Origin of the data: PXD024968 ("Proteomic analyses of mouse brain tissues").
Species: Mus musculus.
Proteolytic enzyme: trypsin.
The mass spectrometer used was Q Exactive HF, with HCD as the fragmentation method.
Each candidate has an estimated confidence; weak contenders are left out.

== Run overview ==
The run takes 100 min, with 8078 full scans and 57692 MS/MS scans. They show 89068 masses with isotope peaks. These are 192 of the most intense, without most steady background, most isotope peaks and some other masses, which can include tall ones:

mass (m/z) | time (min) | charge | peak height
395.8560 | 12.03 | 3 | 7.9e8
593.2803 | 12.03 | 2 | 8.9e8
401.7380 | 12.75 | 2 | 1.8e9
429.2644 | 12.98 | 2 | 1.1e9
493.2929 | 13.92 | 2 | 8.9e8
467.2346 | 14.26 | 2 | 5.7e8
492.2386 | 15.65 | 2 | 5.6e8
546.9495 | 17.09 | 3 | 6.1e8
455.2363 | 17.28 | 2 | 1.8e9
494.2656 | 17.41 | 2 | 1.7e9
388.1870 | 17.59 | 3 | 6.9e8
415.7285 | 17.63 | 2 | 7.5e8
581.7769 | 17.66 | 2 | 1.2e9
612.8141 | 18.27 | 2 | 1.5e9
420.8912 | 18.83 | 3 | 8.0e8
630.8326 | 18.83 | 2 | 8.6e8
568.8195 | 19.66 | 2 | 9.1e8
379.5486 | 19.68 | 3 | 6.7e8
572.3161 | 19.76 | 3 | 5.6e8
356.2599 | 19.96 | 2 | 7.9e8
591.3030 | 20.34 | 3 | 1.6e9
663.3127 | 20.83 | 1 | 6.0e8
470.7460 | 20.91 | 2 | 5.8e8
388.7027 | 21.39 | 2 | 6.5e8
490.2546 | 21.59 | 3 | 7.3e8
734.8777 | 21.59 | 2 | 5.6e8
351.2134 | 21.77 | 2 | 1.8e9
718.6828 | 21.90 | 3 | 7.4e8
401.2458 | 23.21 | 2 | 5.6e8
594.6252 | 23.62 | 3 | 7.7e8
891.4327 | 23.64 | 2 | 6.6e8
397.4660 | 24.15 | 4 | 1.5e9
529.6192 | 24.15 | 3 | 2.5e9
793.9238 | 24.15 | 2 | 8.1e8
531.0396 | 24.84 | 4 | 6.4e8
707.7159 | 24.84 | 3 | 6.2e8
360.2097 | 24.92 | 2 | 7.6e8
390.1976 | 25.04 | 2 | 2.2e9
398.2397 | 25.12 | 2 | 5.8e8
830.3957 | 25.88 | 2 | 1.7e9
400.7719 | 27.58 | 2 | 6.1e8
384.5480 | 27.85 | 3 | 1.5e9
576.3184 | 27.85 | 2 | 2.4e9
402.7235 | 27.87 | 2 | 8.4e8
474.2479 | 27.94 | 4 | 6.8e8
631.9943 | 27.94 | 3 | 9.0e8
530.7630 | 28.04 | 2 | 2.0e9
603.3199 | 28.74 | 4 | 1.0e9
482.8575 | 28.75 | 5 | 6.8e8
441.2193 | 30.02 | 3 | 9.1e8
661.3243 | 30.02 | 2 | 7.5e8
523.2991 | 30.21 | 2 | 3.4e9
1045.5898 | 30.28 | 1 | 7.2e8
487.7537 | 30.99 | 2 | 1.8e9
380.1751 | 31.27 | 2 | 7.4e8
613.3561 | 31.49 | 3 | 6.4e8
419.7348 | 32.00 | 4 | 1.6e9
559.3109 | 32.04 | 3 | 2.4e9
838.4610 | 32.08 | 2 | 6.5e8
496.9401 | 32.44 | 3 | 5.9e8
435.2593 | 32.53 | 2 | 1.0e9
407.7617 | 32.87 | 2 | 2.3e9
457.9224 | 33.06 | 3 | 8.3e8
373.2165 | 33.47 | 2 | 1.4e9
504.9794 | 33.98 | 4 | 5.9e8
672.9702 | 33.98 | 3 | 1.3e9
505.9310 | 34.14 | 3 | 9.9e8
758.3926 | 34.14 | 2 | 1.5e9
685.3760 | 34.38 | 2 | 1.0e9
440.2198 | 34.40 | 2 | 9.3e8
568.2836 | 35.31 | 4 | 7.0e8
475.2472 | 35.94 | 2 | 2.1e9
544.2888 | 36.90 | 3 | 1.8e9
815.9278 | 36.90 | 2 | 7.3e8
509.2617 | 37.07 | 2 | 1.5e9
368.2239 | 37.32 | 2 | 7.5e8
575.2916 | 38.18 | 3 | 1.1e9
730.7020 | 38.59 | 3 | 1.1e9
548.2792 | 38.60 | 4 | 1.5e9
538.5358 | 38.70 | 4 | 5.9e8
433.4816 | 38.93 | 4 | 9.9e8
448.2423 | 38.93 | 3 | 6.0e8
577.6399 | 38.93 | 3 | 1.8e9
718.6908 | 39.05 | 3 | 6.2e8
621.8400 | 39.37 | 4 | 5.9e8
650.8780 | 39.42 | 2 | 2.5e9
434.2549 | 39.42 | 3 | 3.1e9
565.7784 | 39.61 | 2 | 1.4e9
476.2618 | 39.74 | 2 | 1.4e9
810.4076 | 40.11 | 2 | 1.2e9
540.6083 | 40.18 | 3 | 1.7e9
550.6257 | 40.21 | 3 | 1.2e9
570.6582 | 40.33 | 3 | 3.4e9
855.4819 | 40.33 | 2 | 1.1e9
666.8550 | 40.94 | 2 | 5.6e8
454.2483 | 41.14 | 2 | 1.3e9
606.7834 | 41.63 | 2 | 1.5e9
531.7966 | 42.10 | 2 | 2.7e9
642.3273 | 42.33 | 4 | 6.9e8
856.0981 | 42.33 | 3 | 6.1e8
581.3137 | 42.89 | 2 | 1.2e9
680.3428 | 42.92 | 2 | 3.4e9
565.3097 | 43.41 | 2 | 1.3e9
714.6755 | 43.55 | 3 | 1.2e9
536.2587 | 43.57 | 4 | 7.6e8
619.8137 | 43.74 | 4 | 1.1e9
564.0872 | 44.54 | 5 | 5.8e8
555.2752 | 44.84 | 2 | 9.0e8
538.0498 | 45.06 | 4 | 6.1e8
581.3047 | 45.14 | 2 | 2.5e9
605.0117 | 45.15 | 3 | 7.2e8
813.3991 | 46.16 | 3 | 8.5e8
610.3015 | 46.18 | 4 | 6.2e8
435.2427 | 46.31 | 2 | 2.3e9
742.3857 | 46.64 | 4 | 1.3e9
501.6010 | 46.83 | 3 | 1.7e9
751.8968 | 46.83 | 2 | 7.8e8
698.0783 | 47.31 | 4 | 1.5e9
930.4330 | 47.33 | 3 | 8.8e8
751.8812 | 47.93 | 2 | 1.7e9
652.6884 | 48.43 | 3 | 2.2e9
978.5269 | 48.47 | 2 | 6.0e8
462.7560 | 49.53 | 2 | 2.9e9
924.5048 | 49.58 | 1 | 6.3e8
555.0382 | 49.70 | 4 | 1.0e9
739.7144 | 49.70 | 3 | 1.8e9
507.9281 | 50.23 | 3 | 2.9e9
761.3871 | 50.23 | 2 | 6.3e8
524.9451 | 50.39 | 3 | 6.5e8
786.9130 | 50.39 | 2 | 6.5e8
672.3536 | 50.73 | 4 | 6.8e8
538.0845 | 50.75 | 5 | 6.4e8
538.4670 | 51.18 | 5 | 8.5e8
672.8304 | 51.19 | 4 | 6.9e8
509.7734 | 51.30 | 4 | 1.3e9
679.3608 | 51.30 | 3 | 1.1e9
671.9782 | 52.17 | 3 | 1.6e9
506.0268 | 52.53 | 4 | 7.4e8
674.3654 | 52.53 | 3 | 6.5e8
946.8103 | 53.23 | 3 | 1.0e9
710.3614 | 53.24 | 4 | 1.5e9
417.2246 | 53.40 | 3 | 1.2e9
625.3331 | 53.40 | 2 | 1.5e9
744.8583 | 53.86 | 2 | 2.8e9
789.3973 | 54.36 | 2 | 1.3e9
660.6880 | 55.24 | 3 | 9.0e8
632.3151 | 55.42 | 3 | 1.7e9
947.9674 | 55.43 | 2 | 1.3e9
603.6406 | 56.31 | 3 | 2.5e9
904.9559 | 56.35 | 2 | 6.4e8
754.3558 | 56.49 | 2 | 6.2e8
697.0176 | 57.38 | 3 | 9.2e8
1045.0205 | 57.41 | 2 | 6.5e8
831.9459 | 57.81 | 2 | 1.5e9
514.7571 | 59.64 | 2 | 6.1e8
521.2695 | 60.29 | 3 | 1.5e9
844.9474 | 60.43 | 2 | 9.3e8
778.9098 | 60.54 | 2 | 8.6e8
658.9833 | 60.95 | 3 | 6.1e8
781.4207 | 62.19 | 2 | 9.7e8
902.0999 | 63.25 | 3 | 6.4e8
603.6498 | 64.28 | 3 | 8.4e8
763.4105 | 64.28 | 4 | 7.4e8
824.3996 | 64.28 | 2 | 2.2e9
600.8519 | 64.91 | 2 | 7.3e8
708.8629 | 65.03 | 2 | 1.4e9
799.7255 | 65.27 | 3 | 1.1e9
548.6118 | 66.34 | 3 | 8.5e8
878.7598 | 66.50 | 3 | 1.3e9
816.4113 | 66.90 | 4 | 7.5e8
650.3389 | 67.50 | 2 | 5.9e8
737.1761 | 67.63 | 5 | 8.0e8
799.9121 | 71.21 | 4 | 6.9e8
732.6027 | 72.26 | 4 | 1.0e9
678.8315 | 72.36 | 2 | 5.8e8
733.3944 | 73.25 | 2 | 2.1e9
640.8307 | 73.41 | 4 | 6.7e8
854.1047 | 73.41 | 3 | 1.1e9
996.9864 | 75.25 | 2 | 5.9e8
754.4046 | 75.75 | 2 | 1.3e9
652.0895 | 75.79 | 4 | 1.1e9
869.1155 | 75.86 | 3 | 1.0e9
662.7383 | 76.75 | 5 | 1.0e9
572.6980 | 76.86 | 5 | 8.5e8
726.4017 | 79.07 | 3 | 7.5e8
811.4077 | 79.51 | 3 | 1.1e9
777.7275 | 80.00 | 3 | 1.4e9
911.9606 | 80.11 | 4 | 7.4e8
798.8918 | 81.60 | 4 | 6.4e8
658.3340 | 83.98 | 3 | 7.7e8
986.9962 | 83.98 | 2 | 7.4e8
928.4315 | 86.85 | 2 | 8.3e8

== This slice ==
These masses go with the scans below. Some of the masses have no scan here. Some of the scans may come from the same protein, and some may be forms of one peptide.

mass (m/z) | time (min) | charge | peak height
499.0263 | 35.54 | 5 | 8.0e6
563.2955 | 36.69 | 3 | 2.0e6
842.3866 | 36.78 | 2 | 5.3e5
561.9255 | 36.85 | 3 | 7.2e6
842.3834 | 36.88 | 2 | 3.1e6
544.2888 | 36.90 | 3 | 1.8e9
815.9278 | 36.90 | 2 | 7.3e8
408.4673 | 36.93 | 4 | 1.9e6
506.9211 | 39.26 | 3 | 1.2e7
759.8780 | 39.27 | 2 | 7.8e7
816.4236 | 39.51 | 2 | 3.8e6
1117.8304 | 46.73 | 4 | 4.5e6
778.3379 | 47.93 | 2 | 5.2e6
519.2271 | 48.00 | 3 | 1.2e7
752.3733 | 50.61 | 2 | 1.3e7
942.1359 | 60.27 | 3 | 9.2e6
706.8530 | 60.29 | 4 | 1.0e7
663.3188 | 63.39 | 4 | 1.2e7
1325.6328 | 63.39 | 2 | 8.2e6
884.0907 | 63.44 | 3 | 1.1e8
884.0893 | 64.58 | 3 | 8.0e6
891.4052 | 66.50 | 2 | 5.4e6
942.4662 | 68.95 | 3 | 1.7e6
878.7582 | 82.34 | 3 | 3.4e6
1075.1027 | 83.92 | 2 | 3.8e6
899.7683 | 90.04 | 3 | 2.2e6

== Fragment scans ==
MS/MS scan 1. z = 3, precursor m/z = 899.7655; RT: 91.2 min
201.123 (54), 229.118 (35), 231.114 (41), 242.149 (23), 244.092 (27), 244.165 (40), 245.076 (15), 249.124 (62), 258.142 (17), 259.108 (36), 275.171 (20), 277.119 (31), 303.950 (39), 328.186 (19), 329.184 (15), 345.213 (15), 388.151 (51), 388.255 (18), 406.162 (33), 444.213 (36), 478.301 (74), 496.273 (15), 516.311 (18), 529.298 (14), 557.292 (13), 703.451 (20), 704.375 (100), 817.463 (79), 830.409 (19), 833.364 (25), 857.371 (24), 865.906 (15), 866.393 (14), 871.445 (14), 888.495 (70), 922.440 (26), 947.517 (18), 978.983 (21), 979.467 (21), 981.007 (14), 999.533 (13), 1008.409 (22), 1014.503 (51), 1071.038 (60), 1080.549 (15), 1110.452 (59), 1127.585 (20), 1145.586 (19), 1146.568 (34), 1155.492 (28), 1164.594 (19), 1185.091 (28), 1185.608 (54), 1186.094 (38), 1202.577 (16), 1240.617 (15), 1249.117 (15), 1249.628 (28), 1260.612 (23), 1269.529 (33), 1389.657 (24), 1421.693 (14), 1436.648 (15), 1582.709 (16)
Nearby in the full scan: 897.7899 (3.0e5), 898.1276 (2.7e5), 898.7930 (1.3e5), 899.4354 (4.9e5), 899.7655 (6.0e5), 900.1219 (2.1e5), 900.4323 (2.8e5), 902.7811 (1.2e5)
Interpreted peaks: 275.171 is y2, 388.255 is y3, 516.311 is y4, 704.375 is y6, 817.463 is y7, 888.495 is y8, 1145.586 is y10, 1260.612 is y11, 1389.657 is y12, 1146.568 is y20^2, 277.119 is b2, 406.162 is b3, 258.142 is y2-17, 999.533 is y9-17, 1127.585 is y10-18, 1202.577 is y21-17^2, 259.108 is b2-18, 388.151 is b3-18, 249.124 is a2, 242.149 is internal ALG, 329.184 is internal LQS
Best candidate: EFEMSN(deam)LQSKIEDEQALGMQLQK 40%; EFEMSNLQSKIEDEQALGMQLQK picked at isotope +1 35%; EFEMSNLQ(deam)SKIEDEQALGMQLQK 15%

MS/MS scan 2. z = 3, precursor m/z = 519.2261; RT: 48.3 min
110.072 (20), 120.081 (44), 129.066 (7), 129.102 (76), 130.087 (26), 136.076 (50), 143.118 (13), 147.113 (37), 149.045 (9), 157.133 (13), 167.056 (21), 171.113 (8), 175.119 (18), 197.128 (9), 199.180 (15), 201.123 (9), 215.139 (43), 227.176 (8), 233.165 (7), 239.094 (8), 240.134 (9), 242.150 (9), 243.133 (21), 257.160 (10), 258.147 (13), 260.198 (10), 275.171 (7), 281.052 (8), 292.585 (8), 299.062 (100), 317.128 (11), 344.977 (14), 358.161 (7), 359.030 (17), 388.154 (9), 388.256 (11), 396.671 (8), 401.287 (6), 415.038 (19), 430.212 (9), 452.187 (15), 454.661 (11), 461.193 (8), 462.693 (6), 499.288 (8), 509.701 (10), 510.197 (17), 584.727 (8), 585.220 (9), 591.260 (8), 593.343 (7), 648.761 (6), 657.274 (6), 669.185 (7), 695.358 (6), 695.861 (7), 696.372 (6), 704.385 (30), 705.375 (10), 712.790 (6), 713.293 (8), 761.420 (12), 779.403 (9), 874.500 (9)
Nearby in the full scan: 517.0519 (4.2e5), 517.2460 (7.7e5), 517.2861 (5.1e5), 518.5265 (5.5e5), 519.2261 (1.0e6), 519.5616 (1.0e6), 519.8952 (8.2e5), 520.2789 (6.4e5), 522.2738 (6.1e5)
Interpreted peaks: 147.113 is y1, 275.171 is y2, 388.256 is y3, 704.385 is y6, 657.274 is y11^2, 243.133 is b2, 358.161 is b3, 129.102 is y1-18, 130.087 is y1-17, 257.160 is y2-18, 258.147 is y2-17, 499.288 is y4-17, 648.761 is y11-17^2, 712.790 is y12-18^2, 215.139 is a2, 242.150 is internal ALG, 317.128 is internal GMQ, 430.212 is internal LGMQ, 713.293 is y12-18^2+i
Best candidate: IEDEQALGMQLQK and an iron(III) ion in place of three protons (+52.911 Da), position not fixed by the fragments 90%

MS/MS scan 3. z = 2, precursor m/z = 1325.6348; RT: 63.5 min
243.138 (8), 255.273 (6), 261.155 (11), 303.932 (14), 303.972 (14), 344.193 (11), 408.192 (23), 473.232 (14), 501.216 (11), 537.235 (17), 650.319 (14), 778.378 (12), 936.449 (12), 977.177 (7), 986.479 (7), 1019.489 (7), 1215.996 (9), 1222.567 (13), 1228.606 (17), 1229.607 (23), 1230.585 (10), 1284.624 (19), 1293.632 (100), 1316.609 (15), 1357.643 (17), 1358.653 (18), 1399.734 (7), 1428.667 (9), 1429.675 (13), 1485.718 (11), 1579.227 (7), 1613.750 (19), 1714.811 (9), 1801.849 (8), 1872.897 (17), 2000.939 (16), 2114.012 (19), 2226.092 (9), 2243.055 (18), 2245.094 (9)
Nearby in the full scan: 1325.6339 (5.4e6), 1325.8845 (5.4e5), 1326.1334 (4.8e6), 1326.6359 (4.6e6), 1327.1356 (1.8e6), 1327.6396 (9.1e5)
Interpreted peaks: 261.155 is y2, 408.192 is y3, 537.235 is y4, 650.319 is y5, 778.378 is y6, 936.449 is y8, 1222.567 is y12, 1293.632 is y13, 243.138 is b2, 501.216 is b4, 986.479 is b8, 1228.606 is b10, 1357.643 is b11, 1428.667 is b12, 1485.718 is b13, 1613.750 is b15, 1714.811 is b16, 1801.849 is b17, 1872.897 is b18, 2000.939 is b19, 2114.012 is b20, 2243.055 is b21, 344.193 is y3-64, 473.232 is y4-64, 1019.489 is y9-18, 1229.607 is y13-64, 1358.653 is y14-64, 1316.609 is precursor-18^2, 1429.675 is b12+i
Best candidate: ELEEISERLEEAGGATSAQIEM(ox)NK 98%

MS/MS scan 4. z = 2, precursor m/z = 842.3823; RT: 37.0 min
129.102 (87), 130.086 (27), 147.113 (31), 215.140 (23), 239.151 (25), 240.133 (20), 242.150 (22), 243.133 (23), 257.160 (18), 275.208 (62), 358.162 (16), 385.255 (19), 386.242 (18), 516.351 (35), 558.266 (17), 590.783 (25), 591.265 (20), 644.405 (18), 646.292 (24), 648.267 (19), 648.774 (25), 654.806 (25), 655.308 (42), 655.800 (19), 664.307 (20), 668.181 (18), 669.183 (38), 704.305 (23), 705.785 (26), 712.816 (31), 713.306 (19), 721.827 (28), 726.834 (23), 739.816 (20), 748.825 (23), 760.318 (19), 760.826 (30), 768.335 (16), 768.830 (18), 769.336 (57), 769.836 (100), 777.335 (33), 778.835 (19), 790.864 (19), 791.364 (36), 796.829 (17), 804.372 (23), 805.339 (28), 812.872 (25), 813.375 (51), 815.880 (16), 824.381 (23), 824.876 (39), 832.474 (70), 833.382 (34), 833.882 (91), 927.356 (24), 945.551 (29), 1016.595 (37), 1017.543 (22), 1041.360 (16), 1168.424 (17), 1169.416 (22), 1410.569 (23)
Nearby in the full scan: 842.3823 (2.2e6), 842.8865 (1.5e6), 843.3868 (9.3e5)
Compared with scan 2, this peptide measures about 128.09 Da heavier. Shared peaks include that scan's b2, b3 and y1. Shifted by that mass: scan 2's y3 to 516.351 (y4 here), y6 to 832.474 (y7 here).
Interpreted peaks: 147.113 is y1, 275.208 is y2, 516.351 is y4, 644.405 is y5, 832.474 is y7, 945.551 is y8, 1016.595 is y9, 243.133 is b2, 358.162 is b3, 668.181 is b5, 1168.424 is b10, 769.336 is b13^2, 129.102 is y1-18, 130.086 is y1-17, 385.255 is y3-18, 386.242 is y3-17, 654.806 is y11-18^2, 712.816 is y12-17^2, 777.335 is y13-17^2, 760.318 is b13-18^2, 760.826 is b13-17^2, 215.140 is a2, 833.382 is precursor-18^2, 833.882 is precursor-17^2, 242.150 is internal ALG, 769.836 is b13^2+i
Best candidate: IEDEQALGMQLQKK plus an iron(III) ion in place of three protons (+52.911 Da), site not determined 90%

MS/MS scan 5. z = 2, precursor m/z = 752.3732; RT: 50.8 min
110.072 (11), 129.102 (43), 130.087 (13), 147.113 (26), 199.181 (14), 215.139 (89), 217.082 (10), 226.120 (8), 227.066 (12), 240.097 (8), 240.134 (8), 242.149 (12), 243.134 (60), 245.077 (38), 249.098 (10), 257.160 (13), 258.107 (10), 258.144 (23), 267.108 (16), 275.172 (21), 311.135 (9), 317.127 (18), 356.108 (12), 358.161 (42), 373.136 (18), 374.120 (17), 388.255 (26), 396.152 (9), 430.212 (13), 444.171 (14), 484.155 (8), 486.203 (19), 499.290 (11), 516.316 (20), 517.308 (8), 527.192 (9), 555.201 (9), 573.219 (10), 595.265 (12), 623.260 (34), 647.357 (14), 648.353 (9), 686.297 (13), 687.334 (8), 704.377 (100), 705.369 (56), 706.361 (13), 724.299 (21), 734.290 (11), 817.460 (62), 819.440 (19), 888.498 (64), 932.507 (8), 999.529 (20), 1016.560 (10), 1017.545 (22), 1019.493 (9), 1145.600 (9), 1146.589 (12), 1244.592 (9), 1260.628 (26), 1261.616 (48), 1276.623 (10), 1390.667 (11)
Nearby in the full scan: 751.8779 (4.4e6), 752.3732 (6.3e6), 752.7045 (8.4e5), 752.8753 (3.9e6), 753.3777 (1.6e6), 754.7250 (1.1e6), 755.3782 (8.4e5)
Relative to scan 2, the neutral mass is about 51.92 Da lighter. Shared peaks include that scan's b2, b3, y1, y2, y3 and y6.
Interpreted peaks: 147.113 is y1, 275.172 is y2, 388.255 is y3, 516.316 is y4, 647.357 is y5, 704.377 is y6, 817.460 is y7, 888.498 is y8, 1017.545 is y9, 1146.589 is y10, 1261.616 is y11, 243.134 is b2, 358.161 is b3, 129.102 is y1-18, 130.087 is y1-17, 257.160 is y2-18, 258.144 is y2-17, 499.290 is y4-17, 1244.592 is y11-17, 215.139 is a2, 217.082 is internal ED-28, 227.066 is internal ED-18, 242.149 is internal QL, 245.077 is internal ED, 317.127 is internal GMQ, 356.108 is internal EDE-18, 374.120 is internal EDE, 430.212 is internal LGMQ
Best candidate: IEDEQ(deam)ALGMQLQK 75%; IEDEQALGMQLQK picked at isotope +1 20%
Deamidation and a 13C precursor both add about 1 Da.

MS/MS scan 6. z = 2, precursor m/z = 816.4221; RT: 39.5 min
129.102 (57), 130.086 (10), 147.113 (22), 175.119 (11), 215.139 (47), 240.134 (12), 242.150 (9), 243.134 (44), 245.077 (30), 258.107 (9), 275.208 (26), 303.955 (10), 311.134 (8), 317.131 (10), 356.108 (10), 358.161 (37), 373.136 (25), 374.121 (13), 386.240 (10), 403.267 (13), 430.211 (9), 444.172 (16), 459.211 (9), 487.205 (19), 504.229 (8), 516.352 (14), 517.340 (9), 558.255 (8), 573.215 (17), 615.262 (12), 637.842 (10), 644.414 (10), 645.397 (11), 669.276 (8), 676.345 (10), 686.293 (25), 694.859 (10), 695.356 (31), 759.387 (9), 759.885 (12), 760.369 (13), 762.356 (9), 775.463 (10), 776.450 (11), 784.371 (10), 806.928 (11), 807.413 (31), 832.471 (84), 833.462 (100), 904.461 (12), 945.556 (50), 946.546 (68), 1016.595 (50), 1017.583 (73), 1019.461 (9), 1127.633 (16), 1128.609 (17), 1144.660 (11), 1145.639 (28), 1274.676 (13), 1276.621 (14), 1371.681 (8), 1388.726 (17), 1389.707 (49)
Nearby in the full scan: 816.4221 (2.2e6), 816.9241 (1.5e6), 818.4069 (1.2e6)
Against scan 4, this peptide measures about 51.92 Da lighter. Shared peaks include that scan's b2, b3, y1, y2 and y4.
Interpreted peaks: 147.113 is y1, 275.208 is y2, 403.267 is y3, 516.352 is y4, 645.397 is y5, 833.462 is y7, 946.546 is y8, 1017.583 is y9, 1145.639 is y10, 1274.676 is y11, 637.842 is y11^2, 1389.707 is y12, 695.356 is y12^2, 759.885 is y13^2, 243.134 is b2, 358.161 is b3, 487.205 is b4, 615.262 is b5, 686.293 is b6, 129.102 is y1-18, 130.086 is y1-17, 386.240 is y3-17, 1128.609 is y10-17, 1371.681 is y12-18, 669.276 is b6-17, 215.139 is a2, 459.211 is a4, 807.413 is precursor-18^2, 242.150 is internal LQ, 245.077 is internal ED, 258.107 is internal EQ, 356.108 is internal EDE-18, 373.136 is internal DEQ, 374.121 is internal EDE, 444.172 is internal DEQA
Best candidate: IEDEQALGMQ(deam)LQKK 85%

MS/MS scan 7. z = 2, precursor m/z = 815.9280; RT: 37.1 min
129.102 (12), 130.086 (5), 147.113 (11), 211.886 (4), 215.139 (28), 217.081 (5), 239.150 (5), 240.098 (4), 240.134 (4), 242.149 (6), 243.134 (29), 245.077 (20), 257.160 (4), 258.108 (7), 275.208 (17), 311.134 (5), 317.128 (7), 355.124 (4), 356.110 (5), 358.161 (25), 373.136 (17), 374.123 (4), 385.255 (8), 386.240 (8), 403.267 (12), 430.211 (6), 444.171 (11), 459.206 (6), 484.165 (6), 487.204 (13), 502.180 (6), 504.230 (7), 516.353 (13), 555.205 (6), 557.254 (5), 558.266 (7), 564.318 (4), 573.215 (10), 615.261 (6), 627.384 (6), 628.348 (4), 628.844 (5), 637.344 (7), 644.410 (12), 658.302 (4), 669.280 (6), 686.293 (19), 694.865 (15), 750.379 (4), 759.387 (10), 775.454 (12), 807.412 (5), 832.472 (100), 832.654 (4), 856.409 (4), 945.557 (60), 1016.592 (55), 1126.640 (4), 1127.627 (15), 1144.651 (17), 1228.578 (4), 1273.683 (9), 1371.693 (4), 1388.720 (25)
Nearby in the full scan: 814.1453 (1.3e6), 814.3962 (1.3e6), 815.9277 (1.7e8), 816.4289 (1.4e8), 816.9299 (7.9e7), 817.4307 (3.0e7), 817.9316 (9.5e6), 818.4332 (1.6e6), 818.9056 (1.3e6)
Relative to scan 6, the neutral mass is about 0.99 Da lighter. Shared peaks include that scan's b3, b4, b5, b6, y1, y2, y3 and y4. Shifted by that mass: scan 6's y5 to 644.410, y7 to 832.472, y8 to 945.557, y9 to 1016.592, y10 to 1144.651.
Interpreted peaks: 147.113 is y1, 275.208 is y2, 403.267 is y3, 516.353 is y4, 644.410 is y5, 775.454 is y6, 832.472 is y7, 945.557 is y8, 1016.592 is y9, 1144.651 is y10, 1273.683 is y11, 637.344 is y11^2, 1388.720 is y12, 694.865 is y12^2, 759.387 is y13^2, 243.134 is b2, 358.161 is b3, 487.204 is b4, 615.261 is b5, 686.293 is b6, 856.409 is b8, 1228.578 is b11, 129.102 is y1-18, 130.086 is y1-17, 385.255 is y3-18, 386.240 is y3-17, 627.384 is y5-17, 1127.627 is y10-17, 564.318 is y10-17^2, 628.348 is y11-18^2, 628.844 is y11-17^2, 1371.693 is y12-17, 750.379 is y13-18^2, 669.280 is b6-17, 215.139 is a2, 459.206 is a4, 658.302 is a6, 807.412 is precursor-17^2, 217.081 is internal ED-28, 240.098 is internal EQ-18, 242.149 is internal QL, 245.077 is internal ED, 257.160 is internal QK, 258.108 is internal EQ, 317.128 is internal GMQ, 355.124 is internal DEQ-18, 373.136 is internal DEQ, 430.211 is internal LGMQ, 444.171 is internal DEQA, 502.180 is internal EDEQ
Best candidate: IEDEQALGMQLQKK 99%

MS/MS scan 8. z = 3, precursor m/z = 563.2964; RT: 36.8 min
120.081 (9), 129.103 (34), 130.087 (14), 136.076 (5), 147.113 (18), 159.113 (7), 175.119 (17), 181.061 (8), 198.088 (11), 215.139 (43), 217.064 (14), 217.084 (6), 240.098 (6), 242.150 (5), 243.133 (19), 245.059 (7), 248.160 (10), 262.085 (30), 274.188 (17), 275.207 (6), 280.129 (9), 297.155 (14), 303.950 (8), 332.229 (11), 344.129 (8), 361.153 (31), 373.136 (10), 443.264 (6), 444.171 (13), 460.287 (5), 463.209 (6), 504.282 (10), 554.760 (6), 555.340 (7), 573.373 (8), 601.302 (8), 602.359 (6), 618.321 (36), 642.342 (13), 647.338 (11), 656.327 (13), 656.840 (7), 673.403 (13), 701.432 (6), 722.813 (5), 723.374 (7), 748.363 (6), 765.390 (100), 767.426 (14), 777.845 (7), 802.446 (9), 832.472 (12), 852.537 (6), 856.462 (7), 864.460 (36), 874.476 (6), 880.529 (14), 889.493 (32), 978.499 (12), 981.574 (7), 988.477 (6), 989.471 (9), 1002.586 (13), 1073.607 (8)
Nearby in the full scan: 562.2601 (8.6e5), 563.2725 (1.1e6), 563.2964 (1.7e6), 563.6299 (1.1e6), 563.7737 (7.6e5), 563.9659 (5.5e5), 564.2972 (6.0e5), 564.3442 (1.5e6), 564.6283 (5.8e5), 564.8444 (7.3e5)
Relative to scan 7, the neutral mass is about 57.03 Da heavier. The peaks in common include that scan's b2 and y1. Moved by the same mass: scan 7's y2 to 332.229, y3 to 460.287, y4 to 573.373, y5 to 701.432, y6 to 832.472.
Interpreted peaks: 147.113 is y1, 332.229 is y2, 460.287 is y3, 573.373 is y4, 701.432 is y5, 832.472 is y6, 889.493 is y7, 1002.586 is y8, 1073.607 is y9, 723.374 is y12^2, 243.133 is b2, 129.103 is y1-18, 130.087 is y1-17, 443.264 is y3-17, 215.139 is a2, 242.150 is internal ALG, 373.136 is internal DEQ, 444.171 is internal DEQA
Best candidate: IEDEQALGMQLQK(cam)K 75%

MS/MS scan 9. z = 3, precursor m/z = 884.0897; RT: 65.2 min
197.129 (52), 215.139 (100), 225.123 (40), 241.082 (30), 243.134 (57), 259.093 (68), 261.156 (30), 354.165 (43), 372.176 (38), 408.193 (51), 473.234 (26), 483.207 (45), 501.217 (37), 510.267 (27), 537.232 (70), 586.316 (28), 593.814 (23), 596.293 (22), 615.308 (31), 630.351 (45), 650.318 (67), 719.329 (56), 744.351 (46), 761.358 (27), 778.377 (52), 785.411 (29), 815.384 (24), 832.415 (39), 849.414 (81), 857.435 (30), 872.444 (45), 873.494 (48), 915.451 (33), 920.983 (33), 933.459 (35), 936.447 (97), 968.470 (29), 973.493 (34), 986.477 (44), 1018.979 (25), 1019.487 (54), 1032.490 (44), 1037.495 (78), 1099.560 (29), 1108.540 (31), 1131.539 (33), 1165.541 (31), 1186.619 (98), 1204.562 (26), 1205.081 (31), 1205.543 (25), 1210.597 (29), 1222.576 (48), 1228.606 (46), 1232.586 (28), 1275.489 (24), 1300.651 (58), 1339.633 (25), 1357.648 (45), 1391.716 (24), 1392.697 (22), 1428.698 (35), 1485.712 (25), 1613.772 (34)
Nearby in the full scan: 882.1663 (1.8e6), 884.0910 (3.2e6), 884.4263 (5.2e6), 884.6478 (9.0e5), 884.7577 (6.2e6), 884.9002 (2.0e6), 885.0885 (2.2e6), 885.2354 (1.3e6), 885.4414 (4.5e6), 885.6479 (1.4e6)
Same neutral mass as scan 3, at another charge, but 2 min later. Recurring here: scan 3's b15, y2, y3, y4, y5, y6, y8 and y12.
Interpreted peaks: 261.156 is y2, 408.193 is y3, 537.232 is y4, 650.318 is y5, 778.377 is y6, 849.414 is y7, 936.447 is y8, 1037.495 is y9, 1108.540 is y10, 1165.541 is y11, 1222.576 is y12, 1018.979 is y19^2, 1204.562 is y22^2, 243.134 is b2, 372.176 is b3, 501.217 is b4, 986.477 is b8, 1099.560 is b9, 1228.606 is b10, 1357.648 is b11, 1428.698 is b12, 1485.712 is b13, 1613.772 is b15, 473.234 is y4-64, 586.316 is y5-64, 761.358 is y6-17, 785.411 is y7-64, 872.444 is y8-64, 973.493 is y9-64, 1019.487 is y9-18, 1205.543 is y12-17, 1131.539 is y21-17^2, 225.123 is b2-18, 354.165 is b3-18, 483.207 is b4-18, 596.293 is b5-18, 968.470 is b8-18, 1210.597 is b10-18, 1339.633 is b11-18, 215.139 is a2, 241.082 is internal EE-18, 259.093 is internal EE
Best candidate: ELEEISERLEEAGGATSAQIEM(ox)NK 99%

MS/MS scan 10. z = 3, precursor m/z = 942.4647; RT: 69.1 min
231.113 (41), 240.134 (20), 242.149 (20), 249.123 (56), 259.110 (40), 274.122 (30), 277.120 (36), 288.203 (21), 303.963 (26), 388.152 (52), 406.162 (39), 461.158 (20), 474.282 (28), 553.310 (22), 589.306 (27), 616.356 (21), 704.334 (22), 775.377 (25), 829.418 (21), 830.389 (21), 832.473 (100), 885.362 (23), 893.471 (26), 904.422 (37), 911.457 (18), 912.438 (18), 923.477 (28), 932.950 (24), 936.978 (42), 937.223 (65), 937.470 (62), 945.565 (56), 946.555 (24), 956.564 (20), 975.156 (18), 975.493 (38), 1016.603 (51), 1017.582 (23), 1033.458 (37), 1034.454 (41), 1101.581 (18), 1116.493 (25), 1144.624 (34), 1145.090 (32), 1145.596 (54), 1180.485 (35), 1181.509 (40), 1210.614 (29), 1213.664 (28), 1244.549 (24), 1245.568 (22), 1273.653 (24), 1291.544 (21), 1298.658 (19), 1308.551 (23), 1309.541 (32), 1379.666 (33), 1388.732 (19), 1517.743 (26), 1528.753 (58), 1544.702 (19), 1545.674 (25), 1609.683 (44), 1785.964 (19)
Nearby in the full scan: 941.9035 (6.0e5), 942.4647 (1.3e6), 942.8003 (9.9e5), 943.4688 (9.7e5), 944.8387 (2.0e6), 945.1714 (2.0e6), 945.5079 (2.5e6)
Against scan 7, the neutral mass is about 1194.53 Da heavier. Recurring here: that scan's y7, y8, y9 and y12.
Interpreted peaks: 832.473 is y7, 945.565 is y8, 1016.603 is y9, 1388.732 is y12, 1517.743 is y13, 923.477 is y16^2, 1101.581 is y19^2, 1145.090 is y20^2, 1210.614 is y21^2, 277.120 is b2, 406.162 is b3, 259.110 is b2-18, 388.152 is b3-18, 249.123 is a2, 242.149 is internal ALG, 1145.596 is y20^2+i
Best candidate: EFEMSN(deam)LQSKIEDEQALGMQLQKK 60%; EFEMSNLQ(deam)SKIEDEQALGMQLQKK 25%
Same sequence; the site is what is uncertain.

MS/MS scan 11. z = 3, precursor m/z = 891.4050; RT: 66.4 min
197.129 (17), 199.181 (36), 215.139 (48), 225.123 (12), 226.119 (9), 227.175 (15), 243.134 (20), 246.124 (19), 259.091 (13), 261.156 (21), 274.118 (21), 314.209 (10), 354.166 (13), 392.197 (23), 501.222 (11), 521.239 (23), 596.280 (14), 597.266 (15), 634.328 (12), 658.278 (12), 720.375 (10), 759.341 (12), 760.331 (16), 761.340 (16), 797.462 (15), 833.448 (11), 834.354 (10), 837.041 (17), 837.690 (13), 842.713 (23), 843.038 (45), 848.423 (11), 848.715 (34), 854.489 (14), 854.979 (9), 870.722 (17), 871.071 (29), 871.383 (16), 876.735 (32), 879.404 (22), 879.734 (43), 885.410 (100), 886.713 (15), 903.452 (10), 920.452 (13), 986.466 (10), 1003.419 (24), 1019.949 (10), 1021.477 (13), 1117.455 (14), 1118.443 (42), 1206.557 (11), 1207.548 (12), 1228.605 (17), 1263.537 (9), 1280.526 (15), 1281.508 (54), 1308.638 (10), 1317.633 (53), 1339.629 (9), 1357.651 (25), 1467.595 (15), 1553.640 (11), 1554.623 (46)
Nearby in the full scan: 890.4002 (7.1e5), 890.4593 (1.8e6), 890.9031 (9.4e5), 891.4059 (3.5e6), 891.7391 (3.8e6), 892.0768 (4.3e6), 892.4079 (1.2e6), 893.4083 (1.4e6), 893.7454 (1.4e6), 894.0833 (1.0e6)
Interpreted peaks: none
Best candidate: no confident match

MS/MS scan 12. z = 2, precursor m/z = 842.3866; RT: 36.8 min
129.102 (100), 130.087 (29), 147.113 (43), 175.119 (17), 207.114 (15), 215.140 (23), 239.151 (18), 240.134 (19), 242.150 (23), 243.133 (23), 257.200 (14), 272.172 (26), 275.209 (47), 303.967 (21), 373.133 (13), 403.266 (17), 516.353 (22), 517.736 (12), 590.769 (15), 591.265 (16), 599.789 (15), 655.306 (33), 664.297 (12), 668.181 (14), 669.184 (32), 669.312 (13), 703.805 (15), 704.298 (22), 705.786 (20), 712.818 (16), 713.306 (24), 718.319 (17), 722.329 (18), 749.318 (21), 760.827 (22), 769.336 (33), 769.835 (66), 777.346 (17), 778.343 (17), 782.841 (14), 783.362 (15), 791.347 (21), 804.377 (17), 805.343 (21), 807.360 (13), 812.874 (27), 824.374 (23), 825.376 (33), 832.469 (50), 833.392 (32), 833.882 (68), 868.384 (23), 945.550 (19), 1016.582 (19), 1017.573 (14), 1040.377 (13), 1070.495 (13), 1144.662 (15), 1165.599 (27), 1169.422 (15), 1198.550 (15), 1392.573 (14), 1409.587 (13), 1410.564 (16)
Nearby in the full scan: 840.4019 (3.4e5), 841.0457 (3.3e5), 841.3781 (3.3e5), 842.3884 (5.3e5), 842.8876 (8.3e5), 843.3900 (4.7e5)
The same precursor as scan 4 and at about the same time. A modification may sit on another residue here, which would move the fragments between the two sites. Recurring here: scan 4's b5, b13^2, y1, y2, y4, y7, y8 and y9.
Interpreted peaks: 147.113 is y1, 275.209 is y2, 403.266 is y3, 516.353 is y4, 832.469 is y7, 945.550 is y8, 1016.582 is y9, 1144.662 is y10, 243.133 is b2, 668.181 is b5, 1040.377 is b9, 769.336 is b13^2, 129.102 is y1-18, 130.087 is y1-17, 257.200 is y2-18, 712.818 is y12-17^2, 760.827 is b13-17^2, 215.140 is a2, 833.392 is precursor-18^2, 833.882 is precursor-17^2, 242.150 is internal ALG
Best candidate: IEDEQALGMQLQKK with an iron(III) ion in place of three protons (+52.911 Da); the site is not settled 90%

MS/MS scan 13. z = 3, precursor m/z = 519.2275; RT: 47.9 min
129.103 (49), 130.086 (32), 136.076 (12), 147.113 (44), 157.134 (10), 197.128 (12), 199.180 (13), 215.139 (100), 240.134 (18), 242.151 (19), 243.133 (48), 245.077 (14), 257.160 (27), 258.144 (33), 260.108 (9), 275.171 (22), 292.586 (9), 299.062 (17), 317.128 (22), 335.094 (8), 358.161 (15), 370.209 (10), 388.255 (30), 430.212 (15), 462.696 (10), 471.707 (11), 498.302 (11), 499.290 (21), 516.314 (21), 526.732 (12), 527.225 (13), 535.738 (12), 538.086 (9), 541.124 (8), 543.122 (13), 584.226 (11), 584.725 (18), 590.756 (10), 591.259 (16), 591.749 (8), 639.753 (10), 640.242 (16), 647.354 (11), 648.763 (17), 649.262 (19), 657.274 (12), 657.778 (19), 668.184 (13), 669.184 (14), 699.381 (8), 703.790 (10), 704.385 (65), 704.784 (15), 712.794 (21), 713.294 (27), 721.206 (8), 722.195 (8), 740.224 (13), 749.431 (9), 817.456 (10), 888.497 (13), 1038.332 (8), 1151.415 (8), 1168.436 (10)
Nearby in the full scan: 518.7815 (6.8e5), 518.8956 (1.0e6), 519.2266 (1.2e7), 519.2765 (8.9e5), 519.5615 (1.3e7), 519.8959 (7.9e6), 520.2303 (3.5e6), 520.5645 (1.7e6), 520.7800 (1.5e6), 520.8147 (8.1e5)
The same precursor as scan 2 and at about the same time. The peaks in common include that scan's b2, b3, y1, y2, y3 and y11^2.
Interpreted peaks: 147.113 is y1, 275.171 is y2, 388.255 is y3, 516.314 is y4, 647.354 is y5, 817.456 is y7, 888.497 is y8, 657.274 is y11^2, 243.133 is b2, 358.161 is b3, 129.103 is y1-18, 130.086 is y1-17, 257.160 is y2-18, 258.144 is y2-17, 498.302 is y4-18, 499.290 is y4-17, 590.756 is y10-18^2, 648.763 is y11-17^2, 712.794 is y12-18^2, 721.206 is b6-18, 215.139 is a2, 242.151 is internal QL, 245.077 is internal ED, 260.108 is internal MQ, 317.128 is internal GMQ, 370.209 is internal QLQ, 430.212 is internal LGMQ, 649.262 is y11-17^2+i, 657.778 is y11^2+i, 713.294 is y12-18^2+i
Best candidate: IEDEQALGMQLQK plus an iron(III) ion in place of three protons (+52.911 Da), site not determined 90%

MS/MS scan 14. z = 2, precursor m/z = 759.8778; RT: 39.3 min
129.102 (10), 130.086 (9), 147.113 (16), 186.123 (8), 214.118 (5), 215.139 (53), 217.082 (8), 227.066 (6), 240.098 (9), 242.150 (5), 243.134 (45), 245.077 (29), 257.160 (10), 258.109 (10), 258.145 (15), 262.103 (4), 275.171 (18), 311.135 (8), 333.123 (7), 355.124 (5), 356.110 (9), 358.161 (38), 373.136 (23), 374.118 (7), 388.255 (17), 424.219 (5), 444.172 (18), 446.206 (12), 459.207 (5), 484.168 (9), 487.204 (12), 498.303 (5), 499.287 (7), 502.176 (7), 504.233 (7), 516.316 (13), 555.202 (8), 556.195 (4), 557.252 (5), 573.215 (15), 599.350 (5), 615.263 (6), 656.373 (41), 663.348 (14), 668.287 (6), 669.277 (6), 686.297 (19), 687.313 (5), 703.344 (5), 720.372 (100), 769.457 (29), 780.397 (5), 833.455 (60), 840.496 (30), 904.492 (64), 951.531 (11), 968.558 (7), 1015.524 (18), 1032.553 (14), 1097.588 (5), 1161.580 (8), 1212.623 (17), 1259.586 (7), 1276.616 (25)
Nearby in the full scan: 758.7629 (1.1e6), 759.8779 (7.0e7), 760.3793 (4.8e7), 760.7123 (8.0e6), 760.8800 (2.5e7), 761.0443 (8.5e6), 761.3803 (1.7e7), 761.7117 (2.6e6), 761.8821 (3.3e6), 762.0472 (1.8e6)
Against scan 2, the neutral mass is about 36.92 Da lighter. Recurring here: scan 2's b2, b3, y1, y2 and y3.
Interpreted peaks: 147.113 is y1, 275.171 is y2, 388.255 is y3, 516.316 is y4, 663.348 is y5, 720.372 is y6, 833.455 is y7, 904.492 is y8, 1032.553 is y9, 1276.616 is y11, 243.134 is b2, 358.161 is b3, 487.204 is b4, 615.263 is b5, 686.297 is b6, 129.102 is y1-18, 130.086 is y1-17, 257.160 is y2-18, 258.145 is y2-17, 498.303 is y4-18, 499.287 is y4-17, 599.350 is y5-64, 656.373 is y6-64, 769.457 is y7-64, 840.496 is y8-64, 968.558 is y9-64, 1015.524 is y9-17, 1212.623 is y11-64, 1259.586 is y11-17, 668.287 is b6-18, 669.277 is b6-17, 215.139 is a2, 459.207 is a4, 217.082 is internal ED-28, 227.066 is internal ED-18, 240.098 is internal EQ-18, 242.150 is internal QL, 245.077 is internal ED, 258.109 is internal EQ, 333.123 is internal GM(ox)Q, 355.124 is internal DEQ-18, 356.110 is internal EDE-18, 373.136 is internal DEQ, 374.118 is internal EDE, 444.172 is internal DEQA, 446.206 is internal LGM(ox)Q, 502.176 is internal EDEQ
Best candidate: IEDEQALGM(ox)QLQK 99%

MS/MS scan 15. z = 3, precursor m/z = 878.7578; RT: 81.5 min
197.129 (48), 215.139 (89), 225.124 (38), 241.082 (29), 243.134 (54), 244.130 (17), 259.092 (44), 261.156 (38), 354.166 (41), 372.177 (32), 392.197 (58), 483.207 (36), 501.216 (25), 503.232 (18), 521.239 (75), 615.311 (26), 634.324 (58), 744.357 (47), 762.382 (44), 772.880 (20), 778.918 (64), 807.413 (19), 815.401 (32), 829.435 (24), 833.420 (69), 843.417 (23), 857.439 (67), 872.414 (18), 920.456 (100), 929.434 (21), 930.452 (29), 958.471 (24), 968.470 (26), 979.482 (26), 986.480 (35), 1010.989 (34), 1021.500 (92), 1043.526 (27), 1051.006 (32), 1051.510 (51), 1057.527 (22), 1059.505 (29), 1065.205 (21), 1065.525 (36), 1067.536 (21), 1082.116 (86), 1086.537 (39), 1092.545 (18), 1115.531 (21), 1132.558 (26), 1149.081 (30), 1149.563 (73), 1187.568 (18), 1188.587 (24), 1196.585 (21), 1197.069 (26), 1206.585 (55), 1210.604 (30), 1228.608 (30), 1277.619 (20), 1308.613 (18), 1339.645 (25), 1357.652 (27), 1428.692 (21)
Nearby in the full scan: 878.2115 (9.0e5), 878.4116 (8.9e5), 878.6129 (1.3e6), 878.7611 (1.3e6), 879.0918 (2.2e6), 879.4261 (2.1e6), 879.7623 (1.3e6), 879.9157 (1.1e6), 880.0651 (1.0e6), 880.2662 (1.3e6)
Against scan 9, the neutral mass is about 16.00 Da lighter. The peaks in common include that scan's b2, b3, b4, b8, b10, b11, b12 and y2. Shifted by that mass: scan 9's y3 to 392.197, y4 to 521.239, y5 to 634.324, y6 to 762.382, y7 to 833.420.
Interpreted peaks: 261.156 is y2, 392.197 is y3, 521.239 is y4, 634.324 is y5, 762.382 is y6, 833.420 is y7, 920.456 is y8, 1021.500 is y9, 1092.545 is y10, 1149.563 is y11, 1206.585 is y12, 1277.619 is y13, 1010.989 is y19^2, 1067.536 is y20^2, 1196.585 is y22^2, 243.134 is b2, 372.177 is b3, 501.216 is b4, 986.480 is b8, 1228.608 is b10, 1357.652 is b11, 1428.692 is b12, 1057.527 is b20^2, 1187.568 is b22^2, 244.130 is y2-17, 503.232 is y4-18, 815.401 is y7-18, 958.471 is y18-18^2, 225.124 is b2-18, 354.166 is b3-18, 483.207 is b4-18, 968.470 is b8-18, 1210.604 is b10-18, 1339.645 is b11-18, 215.139 is a2, 241.082 is internal EE-18, 259.092 is internal EE
Best candidate: ELEEISERLEEAGGATSAQIEMNK 99%

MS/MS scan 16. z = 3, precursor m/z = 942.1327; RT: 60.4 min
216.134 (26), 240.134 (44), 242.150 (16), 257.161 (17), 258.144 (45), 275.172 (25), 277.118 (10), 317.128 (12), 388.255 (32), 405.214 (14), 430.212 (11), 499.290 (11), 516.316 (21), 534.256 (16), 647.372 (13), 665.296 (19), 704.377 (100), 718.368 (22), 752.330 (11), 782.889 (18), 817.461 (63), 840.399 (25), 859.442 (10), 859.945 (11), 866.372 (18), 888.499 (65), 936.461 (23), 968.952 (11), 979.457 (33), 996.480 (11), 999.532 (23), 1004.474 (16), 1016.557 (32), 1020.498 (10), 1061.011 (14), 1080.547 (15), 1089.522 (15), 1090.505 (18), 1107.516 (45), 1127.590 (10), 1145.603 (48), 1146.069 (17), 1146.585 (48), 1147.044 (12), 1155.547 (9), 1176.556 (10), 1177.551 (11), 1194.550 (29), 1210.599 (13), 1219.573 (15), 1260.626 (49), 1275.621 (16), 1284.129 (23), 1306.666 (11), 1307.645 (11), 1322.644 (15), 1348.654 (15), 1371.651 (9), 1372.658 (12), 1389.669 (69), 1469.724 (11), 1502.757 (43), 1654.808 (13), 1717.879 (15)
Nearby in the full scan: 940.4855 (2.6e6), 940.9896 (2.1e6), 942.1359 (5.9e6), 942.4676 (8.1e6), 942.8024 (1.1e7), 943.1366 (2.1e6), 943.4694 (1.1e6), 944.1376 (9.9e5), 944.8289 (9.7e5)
Against scan 13, this peptide measures about 1268.72 Da heavier. Recurring here: scan 13's y2, y3, y4, y7 and y8.
Interpreted peaks: 275.172 is y2, 388.255 is y3, 516.316 is y4, 704.377 is y6, 817.461 is y7, 888.499 is y8, 1016.557 is y9, 1145.603 is y10, 1260.626 is y11, 1389.669 is y12, 1502.757 is y13, 1717.879 is y15, 859.442 is y15^2, 1080.547 is y19^2, 1146.069 is y20^2, 1210.599 is y21^2, 1284.129 is y22^2, 1348.654 is y23^2, 258.144 is b2, 405.214 is b3, 534.256 is b4, 665.296 is b5, 752.330 is b6, 866.372 is b7, 979.457 is b8, 1107.516 is b9, 1194.550 is b10, 1322.644 is b11, 718.368 is b12^2, 782.889 is b13^2, 840.399 is b14^2, 968.952 is b16^2, 1004.474 is b17^2, 1061.011 is b18^2, 1089.522 is b19^2, 1275.621 is b22^2, 257.161 is y2-18, 499.290 is y4-17, 999.532 is y9-17, 1127.590 is y10-18, 1371.651 is y12-18, 240.134 is b2-18, 936.461 is precursor-17^3, 216.134 is internal SK, 242.150 is internal LQ, 277.118 is internal EF, 317.128 is internal GMQ, 430.212 is internal LGMQ, 859.945 is y15^2+i, 1372.658 is y12-18+i
Best candidate: KEFEMSNLQSKIEDEQALGMQLQK 99%

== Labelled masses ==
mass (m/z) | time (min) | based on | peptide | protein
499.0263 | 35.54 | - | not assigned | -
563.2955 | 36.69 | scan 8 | IEDEQALGMQLQK(cam)K (uncertain) | Myh4 (or a close relative), if the peptide is right
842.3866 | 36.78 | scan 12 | IEDEQALGMQLQKK, carrying an iron(III) ion in place of three protons (+52.911 Da) at an undetermined site | Myh4 (or a close relative)
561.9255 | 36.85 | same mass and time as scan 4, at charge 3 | IEDEQALGMQLQKK with an iron(III) ion in place of three protons (+52.911 Da) (unlocalised) | Myh4 (or a close relative)
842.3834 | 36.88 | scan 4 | IEDEQALGMQLQKK plus an iron(III) ion in place of three protons (+52.911 Da), site not determined | Myh4 (or a close relative)
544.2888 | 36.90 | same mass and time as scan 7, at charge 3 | IEDEQALGMQLQKK | Myh4 (or a close relative)
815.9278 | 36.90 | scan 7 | IEDEQALGMQLQKK | Myh4 (or a close relative)
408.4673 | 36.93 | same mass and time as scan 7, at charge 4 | IEDEQALGMQLQKK | Myh4 (or a close relative)
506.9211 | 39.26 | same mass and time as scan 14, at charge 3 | IEDEQALGM(ox)QLQK | Myh4 (or a close relative)
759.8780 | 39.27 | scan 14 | IEDEQALGM(ox)QLQK | Myh4 (or a close relative)
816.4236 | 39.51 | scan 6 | IEDEQALGMQ(deam)LQKK | Myh4 (or a close relative)
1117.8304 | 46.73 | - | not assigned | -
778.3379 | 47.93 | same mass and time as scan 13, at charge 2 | IEDEQALGMQLQK with an iron(III) ion in place of three protons (+52.911 Da); the site is not settled | Myh4 (or a close relative)
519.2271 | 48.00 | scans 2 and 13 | IEDEQALGMQLQK with an iron(III) ion in place of three protons (+52.911 Da) (unlocalised) | Myh4 (or a close relative)
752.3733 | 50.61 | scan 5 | IEDEQ(deam)ALGMQLQK (uncertain) | Myh4 (or a close relative)
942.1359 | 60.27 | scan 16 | KEFEMSNLQSKIEDEQALGMQLQK | Myh4 (or a close relative)
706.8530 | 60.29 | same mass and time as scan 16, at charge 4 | KEFEMSNLQSKIEDEQALGMQLQK | Myh4 (or a close relative)
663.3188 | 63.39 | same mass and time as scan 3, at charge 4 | ELEEISERLEEAGGATSAQIEM(ox)NK | Myh4 (or a close relative)
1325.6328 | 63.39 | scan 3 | ELEEISERLEEAGGATSAQIEM(ox)NK | Myh4 (or a close relative)
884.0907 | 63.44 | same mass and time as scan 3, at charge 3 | ELEEISERLEEAGGATSAQIEM(ox)NK | Myh4 (or a close relative)
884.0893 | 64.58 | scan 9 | ELEEISERLEEAGGATSAQIEM(ox)NK | Myh4 (or a close relative)
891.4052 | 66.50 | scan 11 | not assigned | -
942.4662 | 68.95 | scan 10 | EFEMSN(deam)LQSKIEDEQALGMQLQKK (site uncertain) | Myh4 (or a close relative)
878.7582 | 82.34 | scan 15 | ELEEISERLEEAGGATSAQIEMNK | Myh4 (or a close relative)
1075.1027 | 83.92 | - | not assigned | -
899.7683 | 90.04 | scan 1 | EFEMSN(deam)LQSKIEDEQALGMQLQK (modification uncertain) | Myh4 (or a close relative)

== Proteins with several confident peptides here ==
- Scans 1, 2, 3, 4, 5, 6, 7, 9, 10, 12, 13, 14, 15 and 16: 6 peptides of Myosin-4 (Myh4, Q5SX39). These scans cover residues 1087-1111 and 1146-1169 of its 1939 residues. Each could also come from a close relative. Scan 8 may belong here too.